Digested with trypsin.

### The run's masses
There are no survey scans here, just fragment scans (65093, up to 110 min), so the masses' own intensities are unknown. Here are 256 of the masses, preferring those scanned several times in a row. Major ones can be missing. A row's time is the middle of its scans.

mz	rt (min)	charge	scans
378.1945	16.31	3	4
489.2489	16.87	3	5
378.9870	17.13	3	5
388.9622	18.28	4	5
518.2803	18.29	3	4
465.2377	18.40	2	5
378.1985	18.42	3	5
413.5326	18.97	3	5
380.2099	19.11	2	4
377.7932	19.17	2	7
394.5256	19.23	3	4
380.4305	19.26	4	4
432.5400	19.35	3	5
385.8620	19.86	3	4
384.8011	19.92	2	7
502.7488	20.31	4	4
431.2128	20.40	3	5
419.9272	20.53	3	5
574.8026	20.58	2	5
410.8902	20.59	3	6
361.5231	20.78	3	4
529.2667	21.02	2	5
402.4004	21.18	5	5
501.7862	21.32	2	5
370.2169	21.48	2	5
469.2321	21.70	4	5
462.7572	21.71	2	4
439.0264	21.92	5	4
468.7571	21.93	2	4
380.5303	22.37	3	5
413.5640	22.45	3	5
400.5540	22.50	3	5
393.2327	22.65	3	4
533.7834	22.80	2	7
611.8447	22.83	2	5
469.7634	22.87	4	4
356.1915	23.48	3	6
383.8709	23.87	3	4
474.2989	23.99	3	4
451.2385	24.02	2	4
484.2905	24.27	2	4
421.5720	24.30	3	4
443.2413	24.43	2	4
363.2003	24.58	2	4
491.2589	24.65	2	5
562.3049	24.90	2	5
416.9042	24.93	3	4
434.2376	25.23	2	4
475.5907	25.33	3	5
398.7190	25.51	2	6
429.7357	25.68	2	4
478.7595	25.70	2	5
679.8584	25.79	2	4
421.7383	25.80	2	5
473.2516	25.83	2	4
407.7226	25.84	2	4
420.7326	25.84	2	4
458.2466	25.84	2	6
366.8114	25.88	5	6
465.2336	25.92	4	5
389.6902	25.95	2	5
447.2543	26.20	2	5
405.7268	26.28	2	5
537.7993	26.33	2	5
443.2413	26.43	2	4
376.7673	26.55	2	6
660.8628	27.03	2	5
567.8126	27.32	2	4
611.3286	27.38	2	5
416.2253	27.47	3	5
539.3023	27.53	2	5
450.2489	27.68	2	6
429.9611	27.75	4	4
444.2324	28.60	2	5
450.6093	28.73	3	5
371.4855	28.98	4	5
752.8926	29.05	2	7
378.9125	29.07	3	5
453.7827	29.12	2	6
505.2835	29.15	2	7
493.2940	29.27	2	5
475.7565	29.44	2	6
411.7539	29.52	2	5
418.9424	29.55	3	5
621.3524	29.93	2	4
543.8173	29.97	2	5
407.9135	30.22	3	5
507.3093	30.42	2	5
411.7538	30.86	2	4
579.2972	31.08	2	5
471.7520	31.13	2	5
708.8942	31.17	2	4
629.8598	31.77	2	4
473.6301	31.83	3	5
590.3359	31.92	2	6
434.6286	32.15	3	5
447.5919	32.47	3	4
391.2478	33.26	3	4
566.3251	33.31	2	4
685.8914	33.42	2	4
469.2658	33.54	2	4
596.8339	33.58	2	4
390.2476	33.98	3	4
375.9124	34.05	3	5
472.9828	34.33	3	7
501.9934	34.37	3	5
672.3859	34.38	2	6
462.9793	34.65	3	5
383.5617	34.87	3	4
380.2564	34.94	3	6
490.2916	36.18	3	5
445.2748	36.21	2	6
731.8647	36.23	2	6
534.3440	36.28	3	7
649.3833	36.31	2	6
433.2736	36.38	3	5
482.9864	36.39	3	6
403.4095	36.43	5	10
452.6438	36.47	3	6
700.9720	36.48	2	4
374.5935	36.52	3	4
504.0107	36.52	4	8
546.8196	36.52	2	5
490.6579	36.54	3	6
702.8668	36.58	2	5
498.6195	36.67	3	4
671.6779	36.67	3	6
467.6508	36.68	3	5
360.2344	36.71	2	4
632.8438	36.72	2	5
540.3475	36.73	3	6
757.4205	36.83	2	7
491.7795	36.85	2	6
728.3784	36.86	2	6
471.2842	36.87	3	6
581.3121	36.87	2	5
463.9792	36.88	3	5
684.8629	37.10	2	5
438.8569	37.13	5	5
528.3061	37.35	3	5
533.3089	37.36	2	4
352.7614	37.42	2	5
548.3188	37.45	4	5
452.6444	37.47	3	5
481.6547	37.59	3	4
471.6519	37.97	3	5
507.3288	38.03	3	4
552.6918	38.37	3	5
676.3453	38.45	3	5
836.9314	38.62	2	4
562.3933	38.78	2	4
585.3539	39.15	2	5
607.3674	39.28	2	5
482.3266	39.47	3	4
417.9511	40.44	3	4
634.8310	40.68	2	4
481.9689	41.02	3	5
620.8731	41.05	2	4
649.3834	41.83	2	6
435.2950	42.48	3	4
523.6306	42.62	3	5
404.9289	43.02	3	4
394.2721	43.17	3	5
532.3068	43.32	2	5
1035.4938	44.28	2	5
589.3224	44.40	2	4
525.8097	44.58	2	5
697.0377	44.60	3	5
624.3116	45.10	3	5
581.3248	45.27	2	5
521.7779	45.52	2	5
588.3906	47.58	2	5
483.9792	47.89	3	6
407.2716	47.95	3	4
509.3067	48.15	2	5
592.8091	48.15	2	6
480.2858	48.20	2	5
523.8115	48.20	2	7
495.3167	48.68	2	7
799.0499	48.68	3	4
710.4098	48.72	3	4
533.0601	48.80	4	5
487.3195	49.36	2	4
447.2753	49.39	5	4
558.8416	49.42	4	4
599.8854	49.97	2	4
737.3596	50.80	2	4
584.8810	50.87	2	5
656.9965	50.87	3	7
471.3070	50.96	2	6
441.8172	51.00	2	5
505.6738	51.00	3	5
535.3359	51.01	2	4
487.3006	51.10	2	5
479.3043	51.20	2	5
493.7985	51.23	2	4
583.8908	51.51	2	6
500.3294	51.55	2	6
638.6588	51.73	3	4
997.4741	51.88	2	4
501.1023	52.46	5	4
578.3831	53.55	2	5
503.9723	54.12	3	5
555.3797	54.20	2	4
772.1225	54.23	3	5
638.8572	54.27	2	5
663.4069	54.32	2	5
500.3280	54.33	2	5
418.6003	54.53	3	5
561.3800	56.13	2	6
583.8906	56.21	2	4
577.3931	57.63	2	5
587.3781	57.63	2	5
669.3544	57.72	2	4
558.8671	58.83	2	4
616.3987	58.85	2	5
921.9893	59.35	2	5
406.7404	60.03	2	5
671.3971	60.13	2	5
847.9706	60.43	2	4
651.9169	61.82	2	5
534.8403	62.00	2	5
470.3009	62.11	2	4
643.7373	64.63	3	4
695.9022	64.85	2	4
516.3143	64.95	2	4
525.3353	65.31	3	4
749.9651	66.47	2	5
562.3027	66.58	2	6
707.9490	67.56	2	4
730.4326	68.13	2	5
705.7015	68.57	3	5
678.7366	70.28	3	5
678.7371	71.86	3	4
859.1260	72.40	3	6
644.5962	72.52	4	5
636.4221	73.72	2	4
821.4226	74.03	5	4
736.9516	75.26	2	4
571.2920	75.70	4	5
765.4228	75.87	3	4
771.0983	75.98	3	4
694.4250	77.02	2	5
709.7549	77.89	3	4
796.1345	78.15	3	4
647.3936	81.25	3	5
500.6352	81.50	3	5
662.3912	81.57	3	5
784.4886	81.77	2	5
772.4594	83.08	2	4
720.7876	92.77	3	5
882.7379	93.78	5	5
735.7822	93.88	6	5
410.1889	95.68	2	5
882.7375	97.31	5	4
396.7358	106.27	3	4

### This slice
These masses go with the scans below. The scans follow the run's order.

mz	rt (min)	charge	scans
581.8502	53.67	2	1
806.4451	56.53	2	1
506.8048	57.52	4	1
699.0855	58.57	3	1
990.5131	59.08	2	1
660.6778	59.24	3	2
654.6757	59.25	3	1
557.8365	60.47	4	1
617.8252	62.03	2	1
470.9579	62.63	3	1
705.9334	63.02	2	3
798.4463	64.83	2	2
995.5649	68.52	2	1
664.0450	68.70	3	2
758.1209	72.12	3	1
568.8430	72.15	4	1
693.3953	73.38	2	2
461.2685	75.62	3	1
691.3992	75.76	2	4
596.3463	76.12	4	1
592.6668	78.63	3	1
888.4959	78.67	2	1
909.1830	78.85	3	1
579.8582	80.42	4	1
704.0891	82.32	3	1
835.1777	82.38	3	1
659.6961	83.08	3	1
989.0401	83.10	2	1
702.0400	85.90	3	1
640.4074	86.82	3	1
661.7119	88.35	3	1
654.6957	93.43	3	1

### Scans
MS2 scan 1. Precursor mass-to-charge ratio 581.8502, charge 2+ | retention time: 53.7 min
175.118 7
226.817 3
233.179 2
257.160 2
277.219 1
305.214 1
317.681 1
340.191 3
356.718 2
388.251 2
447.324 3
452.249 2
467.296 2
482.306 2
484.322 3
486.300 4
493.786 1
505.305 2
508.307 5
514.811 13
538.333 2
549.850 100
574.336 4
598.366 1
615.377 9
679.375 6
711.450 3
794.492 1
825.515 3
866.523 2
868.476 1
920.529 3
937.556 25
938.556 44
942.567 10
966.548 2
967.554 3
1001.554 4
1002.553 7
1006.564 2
Assignments: [(175.118, "y1 +R"), (484.322, "y4 +PIV"), (598.366, "y5 +N"), (711.450, "y6 +L"), (452.249, "b1 +[TMTpro]-M[Oxidation]"), (679.375, "b3 +LN"), (257.160, "y2-NH3"), (467.296, "y4-NH3"), (615.377, "b3-CH4SO"), (825.515, "b5-CH4SO"), (549.850, "prec-CH4SO++"), (305.214, "tag ion")]
Ranked matches:
  [TMTpro]-M[Oxidation]LNPIVR, probability 0.90

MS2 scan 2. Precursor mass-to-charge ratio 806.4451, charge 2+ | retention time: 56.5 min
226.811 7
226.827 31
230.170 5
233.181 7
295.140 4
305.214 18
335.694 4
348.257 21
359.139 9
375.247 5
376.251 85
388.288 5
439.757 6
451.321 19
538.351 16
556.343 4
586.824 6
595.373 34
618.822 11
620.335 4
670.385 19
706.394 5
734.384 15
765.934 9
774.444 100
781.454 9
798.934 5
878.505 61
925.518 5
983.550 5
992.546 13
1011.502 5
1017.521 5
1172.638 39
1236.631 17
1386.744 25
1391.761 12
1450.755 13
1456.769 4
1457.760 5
Assignments: [(451.321, "y1 +K[TMTpro]"), (538.351, "y2 +S"), (595.373, "y3 +G"), (781.454, "y4 +W"), (878.505, "y5 +P"), (439.757, "y5++"), (992.546, "y6 +N"), (1236.631, "y8 +PM[Oxidation]"), (618.822, "y8++"), (376.251, "b1 +[TMTpro]-A"), (620.335, "b3 +PM[Oxidation]"), (734.384, "b4 +N"), (1017.521, "b6 +PW"), (1172.638, "y8-CH4SO"), (586.824, "y8-CH4SO++"), (556.343, "b3-CH4SO"), (670.385, "b4-CH4SO"), (348.257, "a1"), (774.444, "prec-CH4SO++"), (359.139, "int PM[Oxidation]N"), (305.214, "tag ion")]
Ranked matches:
  [TMTpro]-APM[Oxidation]NPWGSK[TMTpro], probability 0.99

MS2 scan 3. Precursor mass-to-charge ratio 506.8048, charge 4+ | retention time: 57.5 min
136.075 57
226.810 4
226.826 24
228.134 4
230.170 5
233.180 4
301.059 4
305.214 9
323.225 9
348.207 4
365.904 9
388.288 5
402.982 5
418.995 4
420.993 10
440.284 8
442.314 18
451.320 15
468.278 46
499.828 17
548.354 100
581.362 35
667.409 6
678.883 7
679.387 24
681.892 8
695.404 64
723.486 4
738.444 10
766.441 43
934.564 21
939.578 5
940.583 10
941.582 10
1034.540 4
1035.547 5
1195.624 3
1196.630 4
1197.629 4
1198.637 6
Assignments: [(451.320, "y1 +K[TMTpro]"), (442.314, "y2++ +K[TMTpro]"), (499.828, "y3++ +D"), (548.354, "y4++ +P"), (365.904, "y4+++"), (468.278, "b1 +[TMTpro]-Y"), (581.362, "b2 +L"), (695.404, "b3 +N"), (766.441, "b4 +A"), (440.284, "a1"), (667.409, "a3"), (738.444, "a4"), (228.134, "int LN"), (136.075, "immonium Y"), (305.214, "tag ion")]
Ranked matches:
  [TMTpro]-YLNAYPDK[TMTpro]K[TMTpro], probability 0.99

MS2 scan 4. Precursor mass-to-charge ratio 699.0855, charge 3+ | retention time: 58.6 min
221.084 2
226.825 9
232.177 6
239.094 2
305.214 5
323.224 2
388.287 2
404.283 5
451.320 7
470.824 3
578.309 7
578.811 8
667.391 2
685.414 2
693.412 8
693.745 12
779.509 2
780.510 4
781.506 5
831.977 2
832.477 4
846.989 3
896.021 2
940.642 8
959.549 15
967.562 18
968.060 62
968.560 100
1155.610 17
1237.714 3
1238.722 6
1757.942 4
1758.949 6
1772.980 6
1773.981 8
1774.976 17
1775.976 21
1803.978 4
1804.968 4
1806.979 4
Assignments: [(451.320, "y1 +K[TMTpro]"), (940.642, "y3 +GK[TMTpro]"), (470.824, "y3++"), (404.283, "b1 +[TMTpro]-V"), (1155.610, "b7"), (578.309, "b7++"), (693.412, "prec-NH3+++"), (305.214, "tag ion"), (578.811, "b7++ M+1"), (693.745, "prec-NH3+++ M+1")]
Ranked matches:
  [TMTpro]-VGFRFEDGK[TMTpro]K[TMTpro], probability 0.90

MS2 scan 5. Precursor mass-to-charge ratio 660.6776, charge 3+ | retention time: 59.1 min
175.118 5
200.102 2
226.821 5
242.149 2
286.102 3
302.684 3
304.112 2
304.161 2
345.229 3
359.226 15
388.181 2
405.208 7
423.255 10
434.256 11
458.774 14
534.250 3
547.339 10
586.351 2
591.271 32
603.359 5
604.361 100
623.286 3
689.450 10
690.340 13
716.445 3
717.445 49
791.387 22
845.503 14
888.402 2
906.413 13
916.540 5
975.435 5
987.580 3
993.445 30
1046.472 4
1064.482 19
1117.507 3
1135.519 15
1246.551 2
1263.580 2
Assignments: [(175.118, "y1 +R"), (304.161, "y2 +E"), (405.208, "y3 +T"), (534.250, "y4 +E"), (591.271, "y5 +G"), (690.340, "y6 +V"), (791.387, "y7 +T"), (906.413, "y8 +D"), (993.445, "y9 +S"), (1064.482, "y10 +A"), (1135.519, "y11 +A"), (1263.580, "y12 +Q"), (434.256, "b1 +[TMTpro]-E"), (547.339, "b2 +L"), (604.361, "b3 +G"), (717.445, "b4 +I"), (845.503, "b5 +Q"), (916.540, "b6 +A"), (987.580, "b7 +A"), (388.181, "y3-NH3"), (888.402, "y8-H2O"), (975.435, "y9-H2O"), (1046.472, "y10-H2O"), (1117.507, "y11-H2O"), (1246.551, "y12-NH3"), (623.286, "y12-H2O++"), (586.351, "b3-H2O"), (689.450, "a4"), (200.102, "int QA"), (242.149, "int IQ"), (286.102, "int SDT-H2O"), (304.112, "int SDT")]
Ranked matches:
  [TMTpro]-ELGIQAASDTVGETER, probability 0.99

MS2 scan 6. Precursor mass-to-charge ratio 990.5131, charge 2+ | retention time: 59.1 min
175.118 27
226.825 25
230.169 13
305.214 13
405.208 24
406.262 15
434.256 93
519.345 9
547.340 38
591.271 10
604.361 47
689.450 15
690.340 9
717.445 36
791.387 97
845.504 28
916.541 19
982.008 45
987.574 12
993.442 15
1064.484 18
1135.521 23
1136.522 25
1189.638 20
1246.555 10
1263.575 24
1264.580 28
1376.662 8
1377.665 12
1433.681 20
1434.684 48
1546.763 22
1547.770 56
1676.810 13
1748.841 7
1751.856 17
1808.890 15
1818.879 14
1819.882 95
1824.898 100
The same neutral mass as scan 5, in a different charge state and at about the same time. The peaks in common include that scan's y3, y5, y6, y7, y9, y10, y11 and y12.
Assignments: [(175.118, "y1 +R"), (405.208, "y3 +TE"), (591.271, "y5 +GE"), (690.340, "y6 +V"), (791.387, "y7 +T"), (993.442, "y9 +SD"), (1064.484, "y10 +A"), (1135.521, "y11 +A"), (1263.575, "y12 +Q"), (1376.662, "y13 +I"), (1433.681, "y14 +G"), (1546.763, "y15 +L"), (434.256, "b1 +[TMTpro]-E"), (547.340, "b2 +L"), (604.361, "b3 +G"), (717.445, "b4 +I"), (845.504, "b5 +Q"), (916.541, "b6 +A"), (987.574, "b7 +A"), (1189.638, "b9 +SD"), (1246.555, "y12-NH3"), (406.262, "a1"), (519.345, "a2"), (689.450, "a4"), (305.214, "tag ion"), (1136.522, "y11 M+1"), (1264.580, "y12 M+1"), (1377.665, "y13 M+1")]
Ranked matches:
  [TMTpro]-ELGIQAASDTVGETER, probability 0.99

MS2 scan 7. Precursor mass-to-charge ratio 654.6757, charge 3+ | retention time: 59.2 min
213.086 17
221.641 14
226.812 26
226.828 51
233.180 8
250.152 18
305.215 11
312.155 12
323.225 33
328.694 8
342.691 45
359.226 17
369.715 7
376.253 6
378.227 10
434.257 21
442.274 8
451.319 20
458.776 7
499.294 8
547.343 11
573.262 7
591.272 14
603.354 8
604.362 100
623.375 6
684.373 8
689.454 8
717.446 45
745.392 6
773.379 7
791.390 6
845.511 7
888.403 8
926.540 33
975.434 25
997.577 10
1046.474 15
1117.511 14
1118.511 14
Against scan 5, the neutral mass is about 18.01 Da lighter. The peaks in common include that scan's b1, b2, b3, b4, b5, y5 and y7. Moved by the same mass: scan 5's y8 to 888.403, y9 to 975.434, y10 to 1046.474, y11 to 1117.511.
Assignments: [(591.272, "y5"), (791.390, "y7 +TV"), (888.403, "y8 +D[Dehydrated]"), (975.434, "y9 +S"), (1046.474, "y10 +A"), (1117.511, "y11 +A"), (434.257, "b1 +[TMTpro]-E"), (547.343, "b2 +L"), (604.362, "b3 +G"), (717.446, "b4 +I"), (845.511, "b5 +Q"), (573.262, "y5-H2O"), (773.379, "y7-H2O"), (689.454, "a4"), (305.215, "tag ion"), (1118.511, "y11 M+1")]
Ranked matches:
  [TMTpro]-ELGIQAASD[Dehydrated]TVGETER, probability 0.55
  [TMTpro]-ELGIQAAS[Dehydrated]DTVGETER, probability 0.15
  [TMTpro]-ELGIQAASDT[Dehydrated]VGETER, probability 0.15

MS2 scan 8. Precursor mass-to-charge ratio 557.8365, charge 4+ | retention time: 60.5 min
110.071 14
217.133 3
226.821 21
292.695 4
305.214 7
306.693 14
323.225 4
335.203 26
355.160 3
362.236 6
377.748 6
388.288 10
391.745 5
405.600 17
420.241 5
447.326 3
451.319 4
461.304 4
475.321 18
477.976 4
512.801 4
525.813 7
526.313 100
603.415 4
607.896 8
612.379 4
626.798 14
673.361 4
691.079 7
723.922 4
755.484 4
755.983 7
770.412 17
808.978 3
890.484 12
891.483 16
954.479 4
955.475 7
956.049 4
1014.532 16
Assignments: [(673.361, "y5"), (770.412, "y6 +P"), (1014.532, "y8 +PF"), (723.922, "y9++ +K[TMTpro]"), (808.978, "y11++ +GL"), (362.236, "b1 +[TMTpro]-G"), (475.321, "b2 +I"), (612.379, "b3 +H"), (306.693, "b3++"), (335.203, "b4++ +G"), (391.745, "b5++ +L"), (607.896, "b6++ +K[TMTpro]"), (405.600, "b6+++"), (447.326, "a2"), (355.160, "int PQE"), (603.415, "int GLK[TMTpro]"), (110.071, "immonium H"), (305.214, "tag ion")]
Ranked matches:
  [TMTpro]-GIHGLK[TMTpro]PFPQEIQR, probability 0.99

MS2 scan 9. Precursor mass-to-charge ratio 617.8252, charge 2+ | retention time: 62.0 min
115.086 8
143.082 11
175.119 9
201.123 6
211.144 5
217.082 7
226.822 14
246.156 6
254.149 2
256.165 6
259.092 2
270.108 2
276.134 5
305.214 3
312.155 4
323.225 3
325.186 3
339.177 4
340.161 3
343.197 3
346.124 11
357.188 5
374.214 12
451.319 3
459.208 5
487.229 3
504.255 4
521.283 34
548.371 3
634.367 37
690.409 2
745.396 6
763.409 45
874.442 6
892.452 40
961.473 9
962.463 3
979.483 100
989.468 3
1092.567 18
Assignments: [(175.119, "y1 +R"), (246.156, "y2 +A"), (374.214, "y3 +Q"), (521.283, "y4 +F"), (634.367, "y5 +L"), (763.409, "y6 +E"), (892.452, "y7 +E"), (979.483, "y8 +S"), (1092.567, "y9 +L"), (143.082, "b2 +AA"), (256.165, "b3 +L"), (343.197, "b4 +S"), (357.188, "y3-NH3"), (504.255, "y4-NH3"), (745.396, "y6-H2O"), (874.442, "y7-H2O"), (961.473, "y8-H2O"), (962.463, "y8-NH3"), (325.186, "b4-H2O"), (115.086, "a2"), (201.123, "int LS"), (217.082, "int SE"), (259.092, "int EE"), (276.134, "int FQ"), (346.124, "int SEE"), (459.208, "int LSEE")]
Ranked matches:
  AALSEELFQAR, probability 0.99

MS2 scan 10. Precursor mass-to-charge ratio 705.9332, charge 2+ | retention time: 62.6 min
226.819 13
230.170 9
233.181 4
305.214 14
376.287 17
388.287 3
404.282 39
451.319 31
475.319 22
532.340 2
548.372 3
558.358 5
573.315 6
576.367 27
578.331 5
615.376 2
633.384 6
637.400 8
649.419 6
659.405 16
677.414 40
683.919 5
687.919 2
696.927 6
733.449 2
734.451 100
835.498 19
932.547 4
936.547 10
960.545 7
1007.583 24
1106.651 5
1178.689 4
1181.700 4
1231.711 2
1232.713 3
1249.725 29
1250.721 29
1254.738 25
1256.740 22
Assignments: [(451.319, "y1 +K[TMTpro]"), (637.400, "y2 +W"), (734.451, "y3 +P"), (835.498, "y4 +T"), (936.547, "y5 +T"), (1007.583, "y6 +A"), (404.282, "b1 +[TMTpro]-V"), (475.319, "b2 +A"), (576.367, "b3 +T"), (677.414, "b4 +T"), (960.545, "b6 +PW"), (558.358, "b3-H2O"), (659.405, "b4-H2O"), (376.287, "a1"), (548.372, "a3"), (649.419, "a4"), (932.547, "a6"), (696.927, "prec-H2O++"), (305.214, "tag ion")]
Ranked matches:
  [TMTpro]-VATTPWK[TMTpro], probability 0.99

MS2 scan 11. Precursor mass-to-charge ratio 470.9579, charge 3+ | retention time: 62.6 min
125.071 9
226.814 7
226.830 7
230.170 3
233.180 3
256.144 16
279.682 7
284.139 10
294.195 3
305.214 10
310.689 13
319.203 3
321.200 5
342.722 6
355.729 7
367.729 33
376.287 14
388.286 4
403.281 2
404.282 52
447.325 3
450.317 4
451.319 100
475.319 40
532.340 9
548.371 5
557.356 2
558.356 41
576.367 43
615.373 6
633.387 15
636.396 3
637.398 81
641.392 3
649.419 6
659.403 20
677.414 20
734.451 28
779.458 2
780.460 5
Same neutral mass as scan 10, at another charge and at about the same time. The peaks in common include scan 10's b1, b2, b3, b4, y1, y2 and y3.
Assignments: [(451.319, "y1 +K[TMTpro]"), (637.398, "y2 +W"), (319.203, "y2++"), (734.451, "y3 +P"), (367.729, "y3++"), (404.282, "b1 +[TMTpro]-V"), (475.319, "b2 +A"), (576.367, "b3 +T"), (677.414, "b4 +T"), (310.689, "y2-NH3++"), (558.356, "b3-H2O"), (659.403, "b4-H2O"), (376.287, "a1"), (447.325, "a2"), (548.371, "a3"), (649.419, "a4"), (256.144, "int PW-CO"), (284.139, "int PW"), (305.214, "tag ion")]
Ranked matches:
  [TMTpro]-VATTPWK[TMTpro], probability 0.99

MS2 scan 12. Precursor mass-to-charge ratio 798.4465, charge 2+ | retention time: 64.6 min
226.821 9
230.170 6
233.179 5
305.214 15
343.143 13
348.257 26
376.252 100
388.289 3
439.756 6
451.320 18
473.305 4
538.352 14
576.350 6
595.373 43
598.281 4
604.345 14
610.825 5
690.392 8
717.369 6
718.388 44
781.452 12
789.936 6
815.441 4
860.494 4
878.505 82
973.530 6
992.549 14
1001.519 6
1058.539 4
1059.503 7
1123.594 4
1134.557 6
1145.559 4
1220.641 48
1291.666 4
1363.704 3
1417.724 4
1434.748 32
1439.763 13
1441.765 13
Compared with scan 2, the neutral mass is about 16.00 Da lighter. Recurring here: that scan's b1, y1, y2, y3, y4, y5, y5++ and y6. Moved by the same mass, divided by the ion's charge: scan 2's b3 to 604.345, b4 to 718.388, b6 to 1001.519, y8 to 1220.641, y8++ to 610.825.
Assignments: [(451.320, "y1 +K[TMTpro]"), (538.352, "y2 +S"), (595.373, "y3 +G"), (781.452, "y4 +W"), (878.505, "y5 +P"), (439.756, "y5++"), (992.549, "y6 +N"), (1123.594, "y7 +M"), (1220.641, "y8 +P"), (610.825, "y8++"), (376.252, "b1 +[TMTpro]-A"), (473.305, "b2 +P"), (604.345, "b3 +M"), (718.388, "b4 +N"), (815.441, "b5 +P"), (1001.519, "b6 +W"), (1058.539, "b7 +G"), (860.494, "y5-H2O"), (348.257, "a1"), (576.350, "a3"), (690.392, "a4"), (973.530, "a6"), (789.936, "prec-NH3++"), (343.143, "int PMN"), (305.214, "tag ion")]
Ranked matches:
  [TMTpro]-APMNPWGSK[TMTpro], probability 0.99

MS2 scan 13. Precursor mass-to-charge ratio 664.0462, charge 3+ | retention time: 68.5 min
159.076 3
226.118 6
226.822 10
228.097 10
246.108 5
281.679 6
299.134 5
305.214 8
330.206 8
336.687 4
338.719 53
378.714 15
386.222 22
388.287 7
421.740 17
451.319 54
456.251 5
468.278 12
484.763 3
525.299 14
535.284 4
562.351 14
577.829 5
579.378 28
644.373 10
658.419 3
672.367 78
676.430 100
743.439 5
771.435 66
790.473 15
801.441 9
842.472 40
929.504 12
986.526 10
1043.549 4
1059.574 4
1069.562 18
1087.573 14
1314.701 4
Assignments: [(451.319, "y1 +K[TMTpro]"), (579.378, "y2 +Q"), (676.430, "y3 +P"), (338.719, "y3++"), (790.473, "y4 +N"), (468.278, "b1 +[TMTpro]-Y"), (525.299, "b2 +G"), (672.367, "b3 +F"), (771.435, "b4 +V"), (842.472, "b5 +A"), (929.504, "b6 +S"), (986.526, "b7 +G"), (1087.573, "b8 +T"), (1314.701, "b10 +LN"), (562.351, "y2-NH3"), (281.679, "y2-NH3++"), (658.419, "y3-H2O"), (330.206, "y3-NH3++"), (1069.562, "b8-H2O"), (644.373, "a3"), (743.439, "a4"), (1059.574, "a8"), (159.076, "int AS"), (226.118, "int PQ"), (228.097, "int SGT-H2O"), (246.108, "int SGT"), (305.214, "tag ion")]
Ranked matches:
  [TMTpro]-YGFVASGTLNPQK[TMTpro], probability 0.99

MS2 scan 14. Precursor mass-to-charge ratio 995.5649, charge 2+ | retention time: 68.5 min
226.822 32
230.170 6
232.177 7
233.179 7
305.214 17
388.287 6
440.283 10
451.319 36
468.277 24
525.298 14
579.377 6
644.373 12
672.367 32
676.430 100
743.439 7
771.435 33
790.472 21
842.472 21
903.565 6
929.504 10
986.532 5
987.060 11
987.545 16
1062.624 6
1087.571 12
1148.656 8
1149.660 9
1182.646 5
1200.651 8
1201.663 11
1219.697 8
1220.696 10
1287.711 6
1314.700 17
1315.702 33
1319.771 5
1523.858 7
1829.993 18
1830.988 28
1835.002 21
Same neutral mass as scan 13, in a different charge state and at about the same time. Recurring here: that scan's b6, b7, b8, b10, y1, y2, y3 and y4.
Assignments: [(451.319, "y1 +K[TMTpro]"), (579.377, "y2 +Q"), (676.430, "y3 +P"), (790.472, "y4 +N"), (903.565, "y5 +L"), (1148.656, "y8 +SGT"), (1219.697, "y9 +A"), (468.277, "b1 +[TMTpro]-Y"), (525.298, "b2 +G"), (672.367, "b3 +F"), (771.435, "b4 +V"), (842.472, "b5 +A"), (929.504, "b6 +S"), (986.532, "b7 +G"), (1087.571, "b8 +T"), (1200.651, "b9 +L"), (1314.700, "b10 +N"), (1182.646, "b9-H2O"), (440.283, "a1"), (644.373, "a3"), (743.439, "a4"), (987.060, "prec-NH3++"), (305.214, "tag ion"), (1149.660, "y8 M+1"), (1201.663, "b9 M+1"), (1220.696, "y9 M+1")]
Ranked matches:
  [TMTpro]-YGFVASGTLNPQK[TMTpro], probability 0.99

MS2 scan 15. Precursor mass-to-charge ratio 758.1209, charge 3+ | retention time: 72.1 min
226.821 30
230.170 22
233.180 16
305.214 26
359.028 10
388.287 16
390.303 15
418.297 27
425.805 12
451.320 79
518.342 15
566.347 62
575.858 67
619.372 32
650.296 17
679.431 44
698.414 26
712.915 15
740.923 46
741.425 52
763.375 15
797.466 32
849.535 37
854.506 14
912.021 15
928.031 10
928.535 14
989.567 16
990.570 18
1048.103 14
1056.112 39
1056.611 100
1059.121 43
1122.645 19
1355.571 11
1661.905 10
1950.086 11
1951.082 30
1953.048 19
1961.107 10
Assignments: [(451.320, "y1 +K[TMTpro]"), (566.347, "y2 +D"), (679.431, "y3 +I"), (849.535, "y5 +GL"), (1122.645, "y7 +SW"), (928.031, "y11++"), (418.297, "b1 +[TMTpro]-I"), (425.805, "b2++ +K[TMTpro]"), (518.342, "b4++ +GQ"), (575.858, "b5++ +D"), (619.372, "b6++ +S"), (740.923, "b8++ +WG"), (797.466, "b9++ +L"), (390.303, "a1"), (305.214, "tag ion"), (741.425, "b8++ M+1"), (928.535, "y11++ M+1")]
Ranked matches:
  [TMTpro]-IK[TMTpro]GQDSWGLIDK[TMTpro], probability 0.99

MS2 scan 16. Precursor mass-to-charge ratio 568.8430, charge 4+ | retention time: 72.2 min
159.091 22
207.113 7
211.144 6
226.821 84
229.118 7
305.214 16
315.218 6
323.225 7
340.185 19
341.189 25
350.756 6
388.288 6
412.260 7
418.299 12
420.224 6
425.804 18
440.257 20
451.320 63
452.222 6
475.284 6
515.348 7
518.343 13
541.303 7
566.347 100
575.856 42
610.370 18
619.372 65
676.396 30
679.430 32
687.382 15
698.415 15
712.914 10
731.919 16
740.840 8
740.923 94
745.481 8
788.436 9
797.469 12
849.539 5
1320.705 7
The same neutral mass as scan 15, in a different charge state and at about the same time. Shared peaks include scan 15's b5++, b6++, b8++, b9++, y1, y2, y3 and y5.
Assignments: [(451.320, "y1 +K[TMTpro]"), (566.347, "y2 +D"), (679.430, "y3 +I"), (849.539, "y5 +GL"), (418.299, "b1 +[TMTpro]-I"), (425.804, "b2++ +K[TMTpro]"), (518.343, "b4++ +GQ"), (575.856, "b5++ +D"), (619.372, "b6++ +S"), (740.923, "b8++ +WG"), (797.469, "b9++ +L"), (610.370, "b6-H2O++"), (731.919, "b8-H2O++"), (229.118, "int ID"), (159.091, "immonium W"), (305.214, "tag ion")]
Ranked matches:
  [TMTpro]-IK[TMTpro]GQDSWGLIDK[TMTpro], probability 0.99

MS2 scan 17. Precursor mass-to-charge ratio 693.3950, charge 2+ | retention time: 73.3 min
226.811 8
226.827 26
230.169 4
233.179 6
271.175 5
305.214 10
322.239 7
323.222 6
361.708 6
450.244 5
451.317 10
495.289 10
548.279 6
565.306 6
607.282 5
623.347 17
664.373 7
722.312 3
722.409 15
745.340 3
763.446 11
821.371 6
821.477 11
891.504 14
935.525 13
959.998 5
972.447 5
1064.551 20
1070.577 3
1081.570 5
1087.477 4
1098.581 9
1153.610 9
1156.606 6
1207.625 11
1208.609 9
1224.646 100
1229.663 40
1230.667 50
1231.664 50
Assignments: [(565.306, "y4"), (664.373, "y5 +V"), (763.446, "y6 +V"), (891.504, "y7 +Q"), (495.289, "b1 +[TMTpro]-W[Trp->Kynurenin]"), (623.347, "b2 +Q"), (722.409, "b3 +V"), (821.477, "b4 +V"), (935.525, "b5 +N"), (1098.581, "b6 +Y"), (271.175, "y2-NH3"), (548.279, "y4-NH3"), (1081.570, "b6-NH3"), (305.214, "tag ion")]
Ranked matches:
  [TMTpro]-W[Trp->Kynurenin]QVVNYIR, probability 0.90

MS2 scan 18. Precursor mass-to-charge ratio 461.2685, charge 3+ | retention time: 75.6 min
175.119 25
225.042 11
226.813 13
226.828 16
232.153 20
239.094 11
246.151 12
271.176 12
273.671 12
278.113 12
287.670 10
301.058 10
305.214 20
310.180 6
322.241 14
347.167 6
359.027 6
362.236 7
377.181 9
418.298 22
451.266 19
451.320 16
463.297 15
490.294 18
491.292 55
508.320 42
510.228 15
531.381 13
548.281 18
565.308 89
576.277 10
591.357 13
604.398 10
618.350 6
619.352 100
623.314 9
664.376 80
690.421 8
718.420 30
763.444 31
Against scan 17, the neutral mass is about 3.99 Da lighter. Recurring here: that scan's y4, y5 and y6. Moved by the same mass: that scan's b1 to 491.292, b2 to 619.352, b3 to 718.420.
Assignments: [(175.119, "y1 +R"), (451.266, "y3 +YI"), (565.308, "y4 +N"), (664.376, "y5 +V"), (763.444, "y6 +V"), (491.292, "b1 +[TMTpro]-W"), (619.352, "b2 +Q"), (718.420, "b3 +V"), (271.176, "y2-NH3"), (548.281, "y4-NH3"), (463.297, "a1"), (591.357, "a2"), (690.421, "a3"), (278.113, "int NY"), (377.181, "int VNY"), (305.214, "tag ion")]
Ranked matches:
  [TMTpro]-WQVVNYIR, probability 0.99

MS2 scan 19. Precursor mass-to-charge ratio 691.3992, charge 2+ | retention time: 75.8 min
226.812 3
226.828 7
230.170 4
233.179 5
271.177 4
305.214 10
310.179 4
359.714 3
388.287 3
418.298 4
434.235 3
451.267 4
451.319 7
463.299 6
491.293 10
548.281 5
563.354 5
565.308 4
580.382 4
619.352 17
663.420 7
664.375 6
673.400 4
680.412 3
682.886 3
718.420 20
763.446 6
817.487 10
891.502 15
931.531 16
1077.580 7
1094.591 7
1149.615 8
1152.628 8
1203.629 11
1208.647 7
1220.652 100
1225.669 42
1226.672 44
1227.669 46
The same neutral mass as scan 18, at another charge and at about the same time. Shared peaks include that scan's b1, b2, b3, y3, y4, y5 and y6.
Assignments: [(451.267, "y3 +YIR"), (565.308, "y4 +N"), (664.375, "y5 +V"), (763.446, "y6 +V"), (891.502, "y7 +Q"), (491.293, "b1 +[TMTpro]-W"), (619.352, "b2 +Q"), (718.420, "b3 +V"), (817.487, "b4 +V"), (931.531, "b5 +N"), (1094.591, "b6 +Y"), (271.177, "y2-NH3"), (434.235, "y3-NH3"), (548.281, "y4-NH3"), (463.299, "a1"), (682.886, "prec-NH3++"), (305.214, "tag ion")]
Ranked matches:
  [TMTpro]-WQVVNYIR, probability 0.99

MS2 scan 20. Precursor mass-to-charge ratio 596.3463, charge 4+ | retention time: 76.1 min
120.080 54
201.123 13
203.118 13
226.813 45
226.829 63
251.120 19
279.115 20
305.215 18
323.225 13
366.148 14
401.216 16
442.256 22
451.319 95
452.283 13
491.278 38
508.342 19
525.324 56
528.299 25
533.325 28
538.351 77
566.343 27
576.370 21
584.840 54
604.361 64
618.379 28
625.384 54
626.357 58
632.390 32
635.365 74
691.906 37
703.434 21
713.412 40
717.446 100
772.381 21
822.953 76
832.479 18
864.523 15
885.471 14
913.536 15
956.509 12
Assignments: [(451.319, "y1 +K[TMTpro]"), (538.351, "y2 +S"), (625.384, "y3 +S"), (442.256, "b5++"), (528.299, "b7++ +AT"), (584.840, "b8++ +I"), (635.365, "b9++ +T"), (691.906, "b10++ +L"), (822.953, "b12++ +FD"), (626.357, "b9-H2O++"), (201.123, "int LS"), (120.080, "immonium F"), (305.215, "tag ion")]
Ranked matches:
  [TMTpro]-LGRHDATITLFDLSSK[TMTpro], probability 0.99
Likely co-fragmented peptide: [TMTpro]-EVVAQAIEELPER, 3+, precursor 596.33. Ions: y3 401.216, b2 533.325, b3 632.390, b4 703.434, y6 772.381, y7 885.471, y8 956.509

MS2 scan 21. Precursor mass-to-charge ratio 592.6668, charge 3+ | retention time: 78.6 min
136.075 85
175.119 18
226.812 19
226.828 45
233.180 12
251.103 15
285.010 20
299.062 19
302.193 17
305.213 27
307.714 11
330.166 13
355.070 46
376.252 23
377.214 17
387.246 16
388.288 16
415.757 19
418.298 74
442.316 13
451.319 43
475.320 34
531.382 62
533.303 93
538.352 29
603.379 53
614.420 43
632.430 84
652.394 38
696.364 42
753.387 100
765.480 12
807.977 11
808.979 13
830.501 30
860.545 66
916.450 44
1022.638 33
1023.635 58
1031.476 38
Assignments: [(175.119, "y1 +R"), (377.214, "y3 +TT"), (533.303, "y5 +GV"), (696.364, "y6 +Y"), (753.387, "y7 +G"), (916.450, "y8 +Y"), (1031.476, "y9 +D"), (418.298, "b1 +[TMTpro]-L"), (531.382, "b2 +I"), (632.430, "b3 +T"), (860.545, "b5 +ID"), (614.420, "b3-H2O"), (330.166, "int TID"), (136.075, "immonium Y"), (305.213, "tag ion")]
Ranked matches:
  [TMTpro]-LITIDYGYGVTTR, probability 0.99

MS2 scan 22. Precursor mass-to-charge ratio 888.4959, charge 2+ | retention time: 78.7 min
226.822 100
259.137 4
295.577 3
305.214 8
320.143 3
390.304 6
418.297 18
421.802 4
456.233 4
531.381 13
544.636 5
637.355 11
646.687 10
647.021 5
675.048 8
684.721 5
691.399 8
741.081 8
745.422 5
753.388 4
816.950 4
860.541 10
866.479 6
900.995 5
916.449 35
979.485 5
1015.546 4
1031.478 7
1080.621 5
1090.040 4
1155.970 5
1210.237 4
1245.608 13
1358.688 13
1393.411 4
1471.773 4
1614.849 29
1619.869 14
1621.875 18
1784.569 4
Same neutral mass as scan 21, at another charge and at about the same time. Shared peaks include scan 21's b1, b2, b5, y7, y8 and y9.
Assignments: [(753.388, "y7"), (916.449, "y8 +Y"), (1031.478, "y9 +D"), (1245.608, "y11 +TI"), (1358.688, "y12 +I"), (418.297, "b1 +[TMTpro]-L"), (531.381, "b2 +I"), (860.541, "b5 +TID"), (1080.621, "b7 +YG"), (259.137, "y2-NH3"), (390.304, "a1"), (305.214, "tag ion")]
Ranked matches:
  [TMTpro]-LITIDYGYGVTTR, probability 0.99

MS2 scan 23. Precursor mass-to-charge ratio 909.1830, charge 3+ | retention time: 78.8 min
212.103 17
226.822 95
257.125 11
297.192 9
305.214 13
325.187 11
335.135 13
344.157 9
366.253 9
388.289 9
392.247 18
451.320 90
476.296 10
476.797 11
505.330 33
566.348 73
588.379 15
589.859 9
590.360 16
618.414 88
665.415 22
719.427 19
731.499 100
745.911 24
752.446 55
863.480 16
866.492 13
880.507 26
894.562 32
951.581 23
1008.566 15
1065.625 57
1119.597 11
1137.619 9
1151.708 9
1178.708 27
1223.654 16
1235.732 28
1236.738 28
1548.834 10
Assignments: [(451.320, "y1 +K[TMTpro]"), (566.348, "y2 +D"), (665.415, "y3 +V"), (752.446, "y4 +S"), (880.507, "y5 +Q"), (1008.566, "y6 +Q"), (1223.654, "y8 +SQ"), (745.911, "y11++ +PGL"), (392.247, "b1 +[TMTpro]-S"), (505.330, "b2 +I"), (618.414, "b3 +I"), (731.499, "b4 +I"), (894.562, "b5 +Y"), (951.581, "b6 +G"), (1065.625, "b7 +N"), (1178.708, "b8 +I"), (1235.732, "b9 +G"), (863.480, "y5-NH3"), (1119.597, "y7-NH3"), (212.103, "int GPG"), (257.125, "int QQ"), (325.187, "int IGPG"), (335.135, "int YGN"), (344.157, "int SQQ"), (305.214, "tag ion"), (1236.738, "b9 M+1")]
Ranked matches:
  [TMTpro]-SIIIYGNIGPGLSQQQSVDK[TMTpro], probability 0.99

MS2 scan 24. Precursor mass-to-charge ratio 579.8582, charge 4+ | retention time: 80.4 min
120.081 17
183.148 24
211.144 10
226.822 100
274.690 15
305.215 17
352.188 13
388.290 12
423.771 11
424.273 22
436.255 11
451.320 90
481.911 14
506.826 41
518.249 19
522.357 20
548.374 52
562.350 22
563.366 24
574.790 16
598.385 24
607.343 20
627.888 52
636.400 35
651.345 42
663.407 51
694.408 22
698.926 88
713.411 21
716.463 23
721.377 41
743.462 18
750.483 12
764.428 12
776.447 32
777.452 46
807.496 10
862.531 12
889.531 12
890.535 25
Assignments: [(451.320, "y1 +K[TMTpro]"), (694.408, "y3 +DQ"), (807.496, "y4 +L"), (506.826, "b3++ +[TMTpro]-K[TMTpro]FQ"), (563.366, "b4++ +I"), (627.888, "b5++ +E"), (663.407, "b6++ +A"), (698.926, "b7++ +A"), (562.350, "y2-NH3"), (120.081, "immonium F"), (305.215, "tag ion")]
Ranked matches:
  [TMTpro]-K[TMTpro]FQIEAAILDQK[TMTpro], probability 0.99

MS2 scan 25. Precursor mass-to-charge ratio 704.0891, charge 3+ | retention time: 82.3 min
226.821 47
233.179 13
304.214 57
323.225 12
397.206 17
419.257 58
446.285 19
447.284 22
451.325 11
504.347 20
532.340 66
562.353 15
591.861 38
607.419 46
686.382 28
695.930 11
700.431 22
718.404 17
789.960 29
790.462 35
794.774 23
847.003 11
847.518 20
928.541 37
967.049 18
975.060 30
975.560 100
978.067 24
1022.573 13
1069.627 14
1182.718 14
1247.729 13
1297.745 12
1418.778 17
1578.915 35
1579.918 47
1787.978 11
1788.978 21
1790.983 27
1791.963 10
Assignments: [(607.419, "y2 +K[TMTpro]R"), (304.214, "y2++"), (1069.627, "y6"), (1182.718, "y7 +I"), (591.861, "y7++"), (1297.745, "y8 +D"), (1578.915, "y11 +PAL"), (789.960, "y11++"), (419.257, "b1 +[TMTpro]-N"), (532.340, "b2 +L"), (700.431, "b4 +PA"), (928.541, "b6 +LD"), (504.347, "a2"), (397.206, "int PALD"), (790.462, "y11++ M+1"), (1579.918, "y11 M+1")]
Ranked matches:
  [TMTpro]-NLPALDITFVDK[TMTpro]R, probability 0.99

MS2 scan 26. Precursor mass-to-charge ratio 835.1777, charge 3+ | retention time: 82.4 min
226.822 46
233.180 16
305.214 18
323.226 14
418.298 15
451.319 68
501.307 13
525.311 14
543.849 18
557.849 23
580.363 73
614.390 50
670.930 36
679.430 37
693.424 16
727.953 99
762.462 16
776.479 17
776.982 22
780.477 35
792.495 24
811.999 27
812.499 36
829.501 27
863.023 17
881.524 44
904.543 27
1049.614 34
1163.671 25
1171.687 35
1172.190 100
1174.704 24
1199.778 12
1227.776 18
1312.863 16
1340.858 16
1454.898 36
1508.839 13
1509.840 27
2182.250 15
Assignments: [(451.319, "y1 +K[TMTpro]"), (580.363, "y2 +E"), (679.430, "y3 +V"), (780.477, "y4 +T"), (881.524, "y5 +T"), (1049.614, "y7 +PA"), (525.311, "y7++"), (418.298, "b1 +[TMTpro]-I"), (501.307, "b6++"), (557.849, "b7++ +I"), (1227.776, "b8 +I"), (614.390, "b8++"), (1340.858, "b9 +I"), (670.930, "b9++"), (1454.898, "b10 +N"), (727.953, "b10++"), (776.479, "b11++ +P"), (811.999, "b12++ +A"), (762.462, "y4-H2O"), (1199.778, "a8"), (1312.863, "a9"), (829.501, "prec-NH3+++"), (305.214, "tag ion"), (776.982, "b11++ M+1"), (812.499, "b12++ M+1")]
Ranked matches:
  [TMTpro]-IADRLQIIINPATTVEK[TMTpro], probability 0.99

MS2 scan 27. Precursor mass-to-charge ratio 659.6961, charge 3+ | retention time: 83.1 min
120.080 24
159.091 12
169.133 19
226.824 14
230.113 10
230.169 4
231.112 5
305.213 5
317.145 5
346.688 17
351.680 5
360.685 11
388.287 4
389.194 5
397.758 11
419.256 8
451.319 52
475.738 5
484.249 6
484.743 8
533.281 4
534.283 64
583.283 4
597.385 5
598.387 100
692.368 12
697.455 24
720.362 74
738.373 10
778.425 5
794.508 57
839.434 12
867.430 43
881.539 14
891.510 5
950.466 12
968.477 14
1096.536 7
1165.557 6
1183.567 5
Assignments: [(451.319, "y1 +K[TMTpro]"), (598.387, "y2 +F"), (697.455, "y3 +V"), (794.508, "y4 +P"), (397.758, "y4++"), (881.539, "y5 +S"), (419.256, "b1 +[TMTpro]-N"), (534.283, "b2 +D"), (720.362, "b3 +W"), (867.430, "b4 +F"), (968.477, "b5 +T"), (1096.536, "b6 +Q"), (1183.567, "b7 +S"), (950.466, "b5-H2O"), (1165.557, "b7-H2O"), (692.368, "a3"), (839.434, "a4"), (230.113, "int TQ"), (317.145, "int TQS"), (120.080, "immonium F"), (159.091, "immonium W"), (305.213, "tag ion")]
Ranked matches:
  [TMTpro]-NDWFTQSPVFK[TMTpro], probability 0.99

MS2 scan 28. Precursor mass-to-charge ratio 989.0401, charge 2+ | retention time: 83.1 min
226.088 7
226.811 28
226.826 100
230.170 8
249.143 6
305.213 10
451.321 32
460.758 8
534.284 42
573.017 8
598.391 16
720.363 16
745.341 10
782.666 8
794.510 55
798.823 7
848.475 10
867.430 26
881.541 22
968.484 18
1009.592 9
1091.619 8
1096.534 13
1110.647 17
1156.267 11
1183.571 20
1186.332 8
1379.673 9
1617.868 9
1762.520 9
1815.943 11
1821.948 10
Same neutral mass as scan 27, in a different charge state and at about the same time. Shared peaks include scan 27's b4, b5, b6, b7, y1, y2, y4 and y5.
Assignments: [(451.321, "y1 +K[TMTpro]"), (598.391, "y2 +F"), (794.510, "y4 +PV"), (881.541, "y5 +S"), (1009.592, "y6 +Q"), (1110.647, "y7 +T"), (534.284, "b2 +[TMTpro]-ND"), (720.363, "b3 +W"), (867.430, "b4 +F"), (968.484, "b5 +T"), (1096.534, "b6 +Q"), (1183.571, "b7 +S"), (305.213, "tag ion")]
Ranked matches:
  [TMTpro]-NDWFTQSPVFK[TMTpro], probability 0.99

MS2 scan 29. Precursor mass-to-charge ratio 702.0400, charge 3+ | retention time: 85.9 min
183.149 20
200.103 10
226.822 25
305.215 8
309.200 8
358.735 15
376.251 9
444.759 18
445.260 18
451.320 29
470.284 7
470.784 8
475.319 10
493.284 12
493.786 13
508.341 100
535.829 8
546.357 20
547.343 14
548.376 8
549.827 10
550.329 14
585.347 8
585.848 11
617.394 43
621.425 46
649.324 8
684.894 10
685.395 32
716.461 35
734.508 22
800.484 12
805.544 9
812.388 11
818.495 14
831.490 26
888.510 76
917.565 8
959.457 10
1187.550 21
Assignments: [(649.324, "y7"), (812.388, "y8 +Y"), (959.457, "y9 +F"), (1187.550, "y11 +PM"), (547.343, "b2 +[TMTpro]-LE"), (818.495, "b5 +IGT"), (917.565, "b6 +V"), (800.484, "b5-H2O"), (305.215, "tag ion")]
Ranked matches:
  [TMTpro]-LEIGTVPMFYATASGSR, probability 0.90

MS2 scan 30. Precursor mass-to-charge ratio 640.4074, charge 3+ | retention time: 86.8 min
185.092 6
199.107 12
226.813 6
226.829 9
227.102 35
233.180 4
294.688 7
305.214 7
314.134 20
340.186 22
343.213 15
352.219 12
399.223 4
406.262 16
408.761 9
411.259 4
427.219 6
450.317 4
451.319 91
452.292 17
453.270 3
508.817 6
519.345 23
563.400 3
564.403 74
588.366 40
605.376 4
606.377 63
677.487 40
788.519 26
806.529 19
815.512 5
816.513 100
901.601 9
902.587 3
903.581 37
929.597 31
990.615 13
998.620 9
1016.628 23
Assignments: [(451.319, "y1 +K[TMTpro]"), (564.403, "y2 +L"), (677.487, "y3 +L"), (806.529, "y4 +E"), (903.581, "y5 +P"), (452.292, "y5++"), (990.615, "y6 +S"), (406.262, "b1 +[TMTpro]-T"), (519.345, "b2 +I"), (606.377, "b3 +S"), (816.513, "b5 +PL"), (929.597, "b6 +I"), (1016.628, "b7 +S"), (788.519, "y4-H2O"), (588.366, "b3-H2O"), (998.620, "b7-H2O"), (901.601, "a6"), (185.092, "int SP"), (199.107, "int PE-CO"), (227.102, "int PE"), (314.134, "int SPE"), (340.186, "int PEL"), (411.259, "int ISPL"), (427.219, "int ISPE"), (453.270, "int PELL"), (305.214, "tag ion")]
Ranked matches:
  [TMTpro]-TISPLISPELLK[TMTpro], probability 0.99

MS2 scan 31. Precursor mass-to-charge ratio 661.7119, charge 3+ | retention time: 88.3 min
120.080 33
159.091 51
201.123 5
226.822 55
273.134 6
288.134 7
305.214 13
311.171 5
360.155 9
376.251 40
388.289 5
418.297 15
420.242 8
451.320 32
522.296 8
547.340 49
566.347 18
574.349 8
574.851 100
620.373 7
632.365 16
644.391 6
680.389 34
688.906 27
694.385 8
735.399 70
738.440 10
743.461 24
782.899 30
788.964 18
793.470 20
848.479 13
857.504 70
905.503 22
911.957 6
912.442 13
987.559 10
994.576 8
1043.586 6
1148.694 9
Assignments: [(451.320, "y1 +K[TMTpro]"), (566.347, "y2 +D"), (680.389, "y3 +N"), (793.470, "y4 +L"), (418.297, "b1 +[TMTpro]-I"), (547.340, "b2 +E"), (644.391, "b3 +P"), (743.461, "b4 +V"), (857.504, "b5 +N"), (1043.586, "b6 +W"), (311.171, "int PVN"), (120.080, "immonium F"), (159.091, "immonium W"), (305.214, "tag ion")]
Ranked matches:
  [TMTpro]-IEPVNWFLNDK[TMTpro], probability 0.99

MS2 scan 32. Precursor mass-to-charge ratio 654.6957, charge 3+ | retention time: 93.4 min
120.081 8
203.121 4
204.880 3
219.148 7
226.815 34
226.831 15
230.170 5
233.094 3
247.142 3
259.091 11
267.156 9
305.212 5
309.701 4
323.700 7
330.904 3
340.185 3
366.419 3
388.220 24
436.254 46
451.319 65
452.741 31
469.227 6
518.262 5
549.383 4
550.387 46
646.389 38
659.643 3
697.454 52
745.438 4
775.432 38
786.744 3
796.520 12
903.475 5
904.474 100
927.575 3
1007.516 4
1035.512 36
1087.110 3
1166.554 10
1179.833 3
Assignments: [(451.319, "y1 +K[TMTpro]"), (550.387, "y2 +V"), (697.454, "y3 +F"), (796.520, "y4 +V"), (436.254, "b1 +[TMTpro]-M"), (646.389, "b3 +PL"), (775.432, "b4 +E"), (904.474, "b5 +E"), (1035.512, "b6 +M"), (1166.554, "b7 +M"), (1007.516, "a6"), (219.148, "int VF-CO"), (247.142, "int VF"), (259.091, "int EE"), (340.185, "int PLE"), (469.227, "int PLEE"), (120.081, "immonium F"), (305.212, "tag ion")]
Ranked matches:
  [TMTpro]-MPLEEMMVFVK[TMTpro], probability 0.99

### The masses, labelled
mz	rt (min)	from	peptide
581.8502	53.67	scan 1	[TMTpro]-M[Oxidation]LNPIVR
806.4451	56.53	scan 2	[TMTpro]-APM[Oxidation]NPWGSK[TMTpro]
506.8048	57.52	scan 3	[TMTpro]-YLNAYPDK[TMTpro]K[TMTpro]
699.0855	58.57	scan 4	[TMTpro]-VGFRFEDGK[TMTpro]K[TMTpro]
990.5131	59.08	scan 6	[TMTpro]-ELGIQAASDTVGETER
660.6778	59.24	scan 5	[TMTpro]-ELGIQAASDTVGETER
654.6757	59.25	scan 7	[TMTpro]-ELGIQAASD[Dehydrated]TVGETER (site uncertain)
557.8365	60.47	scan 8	[TMTpro]-GIHGLK[TMTpro]PFPQEIQR
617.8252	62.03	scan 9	AALSEELFQAR
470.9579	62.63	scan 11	[TMTpro]-VATTPWK[TMTpro]
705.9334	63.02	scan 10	[TMTpro]-VATTPWK[TMTpro]
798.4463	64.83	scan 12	[TMTpro]-APMNPWGSK[TMTpro]
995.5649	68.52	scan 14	[TMTpro]-YGFVASGTLNPQK[TMTpro]
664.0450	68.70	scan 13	[TMTpro]-YGFVASGTLNPQK[TMTpro]
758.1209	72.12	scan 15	[TMTpro]-IK[TMTpro]GQDSWGLIDK[TMTpro]
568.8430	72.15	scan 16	[TMTpro]-IK[TMTpro]GQDSWGLIDK[TMTpro]
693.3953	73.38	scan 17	[TMTpro]-W[Trp->Kynurenin]QVVNYIR
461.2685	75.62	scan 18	[TMTpro]-WQVVNYIR
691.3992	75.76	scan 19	[TMTpro]-WQVVNYIR
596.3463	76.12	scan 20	[TMTpro]-LGRHDATITLFDLSSK[TMTpro]
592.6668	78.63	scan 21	[TMTpro]-LITIDYGYGVTTR
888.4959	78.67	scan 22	[TMTpro]-LITIDYGYGVTTR
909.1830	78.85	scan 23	[TMTpro]-SIIIYGNIGPGLSQQQSVDK[TMTpro]
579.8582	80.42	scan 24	[TMTpro]-K[TMTpro]FQIEAAILDQK[TMTpro]
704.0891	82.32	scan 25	[TMTpro]-NLPALDITFVDK[TMTpro]R
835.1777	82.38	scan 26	[TMTpro]-IADRLQIIINPATTVEK[TMTpro]
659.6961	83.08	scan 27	[TMTpro]-NDWFTQSPVFK[TMTpro]
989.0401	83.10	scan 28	[TMTpro]-NDWFTQSPVFK[TMTpro]
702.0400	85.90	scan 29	[TMTpro]-LEIGTVPMFYATASGSR
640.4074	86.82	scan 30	[TMTpro]-TISPLISPELLK[TMTpro]
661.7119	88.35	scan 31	[TMTpro]-IEPVNWFLNDK[TMTpro]
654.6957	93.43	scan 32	[TMTpro]-MPLEEMMVFVK[TMTpro]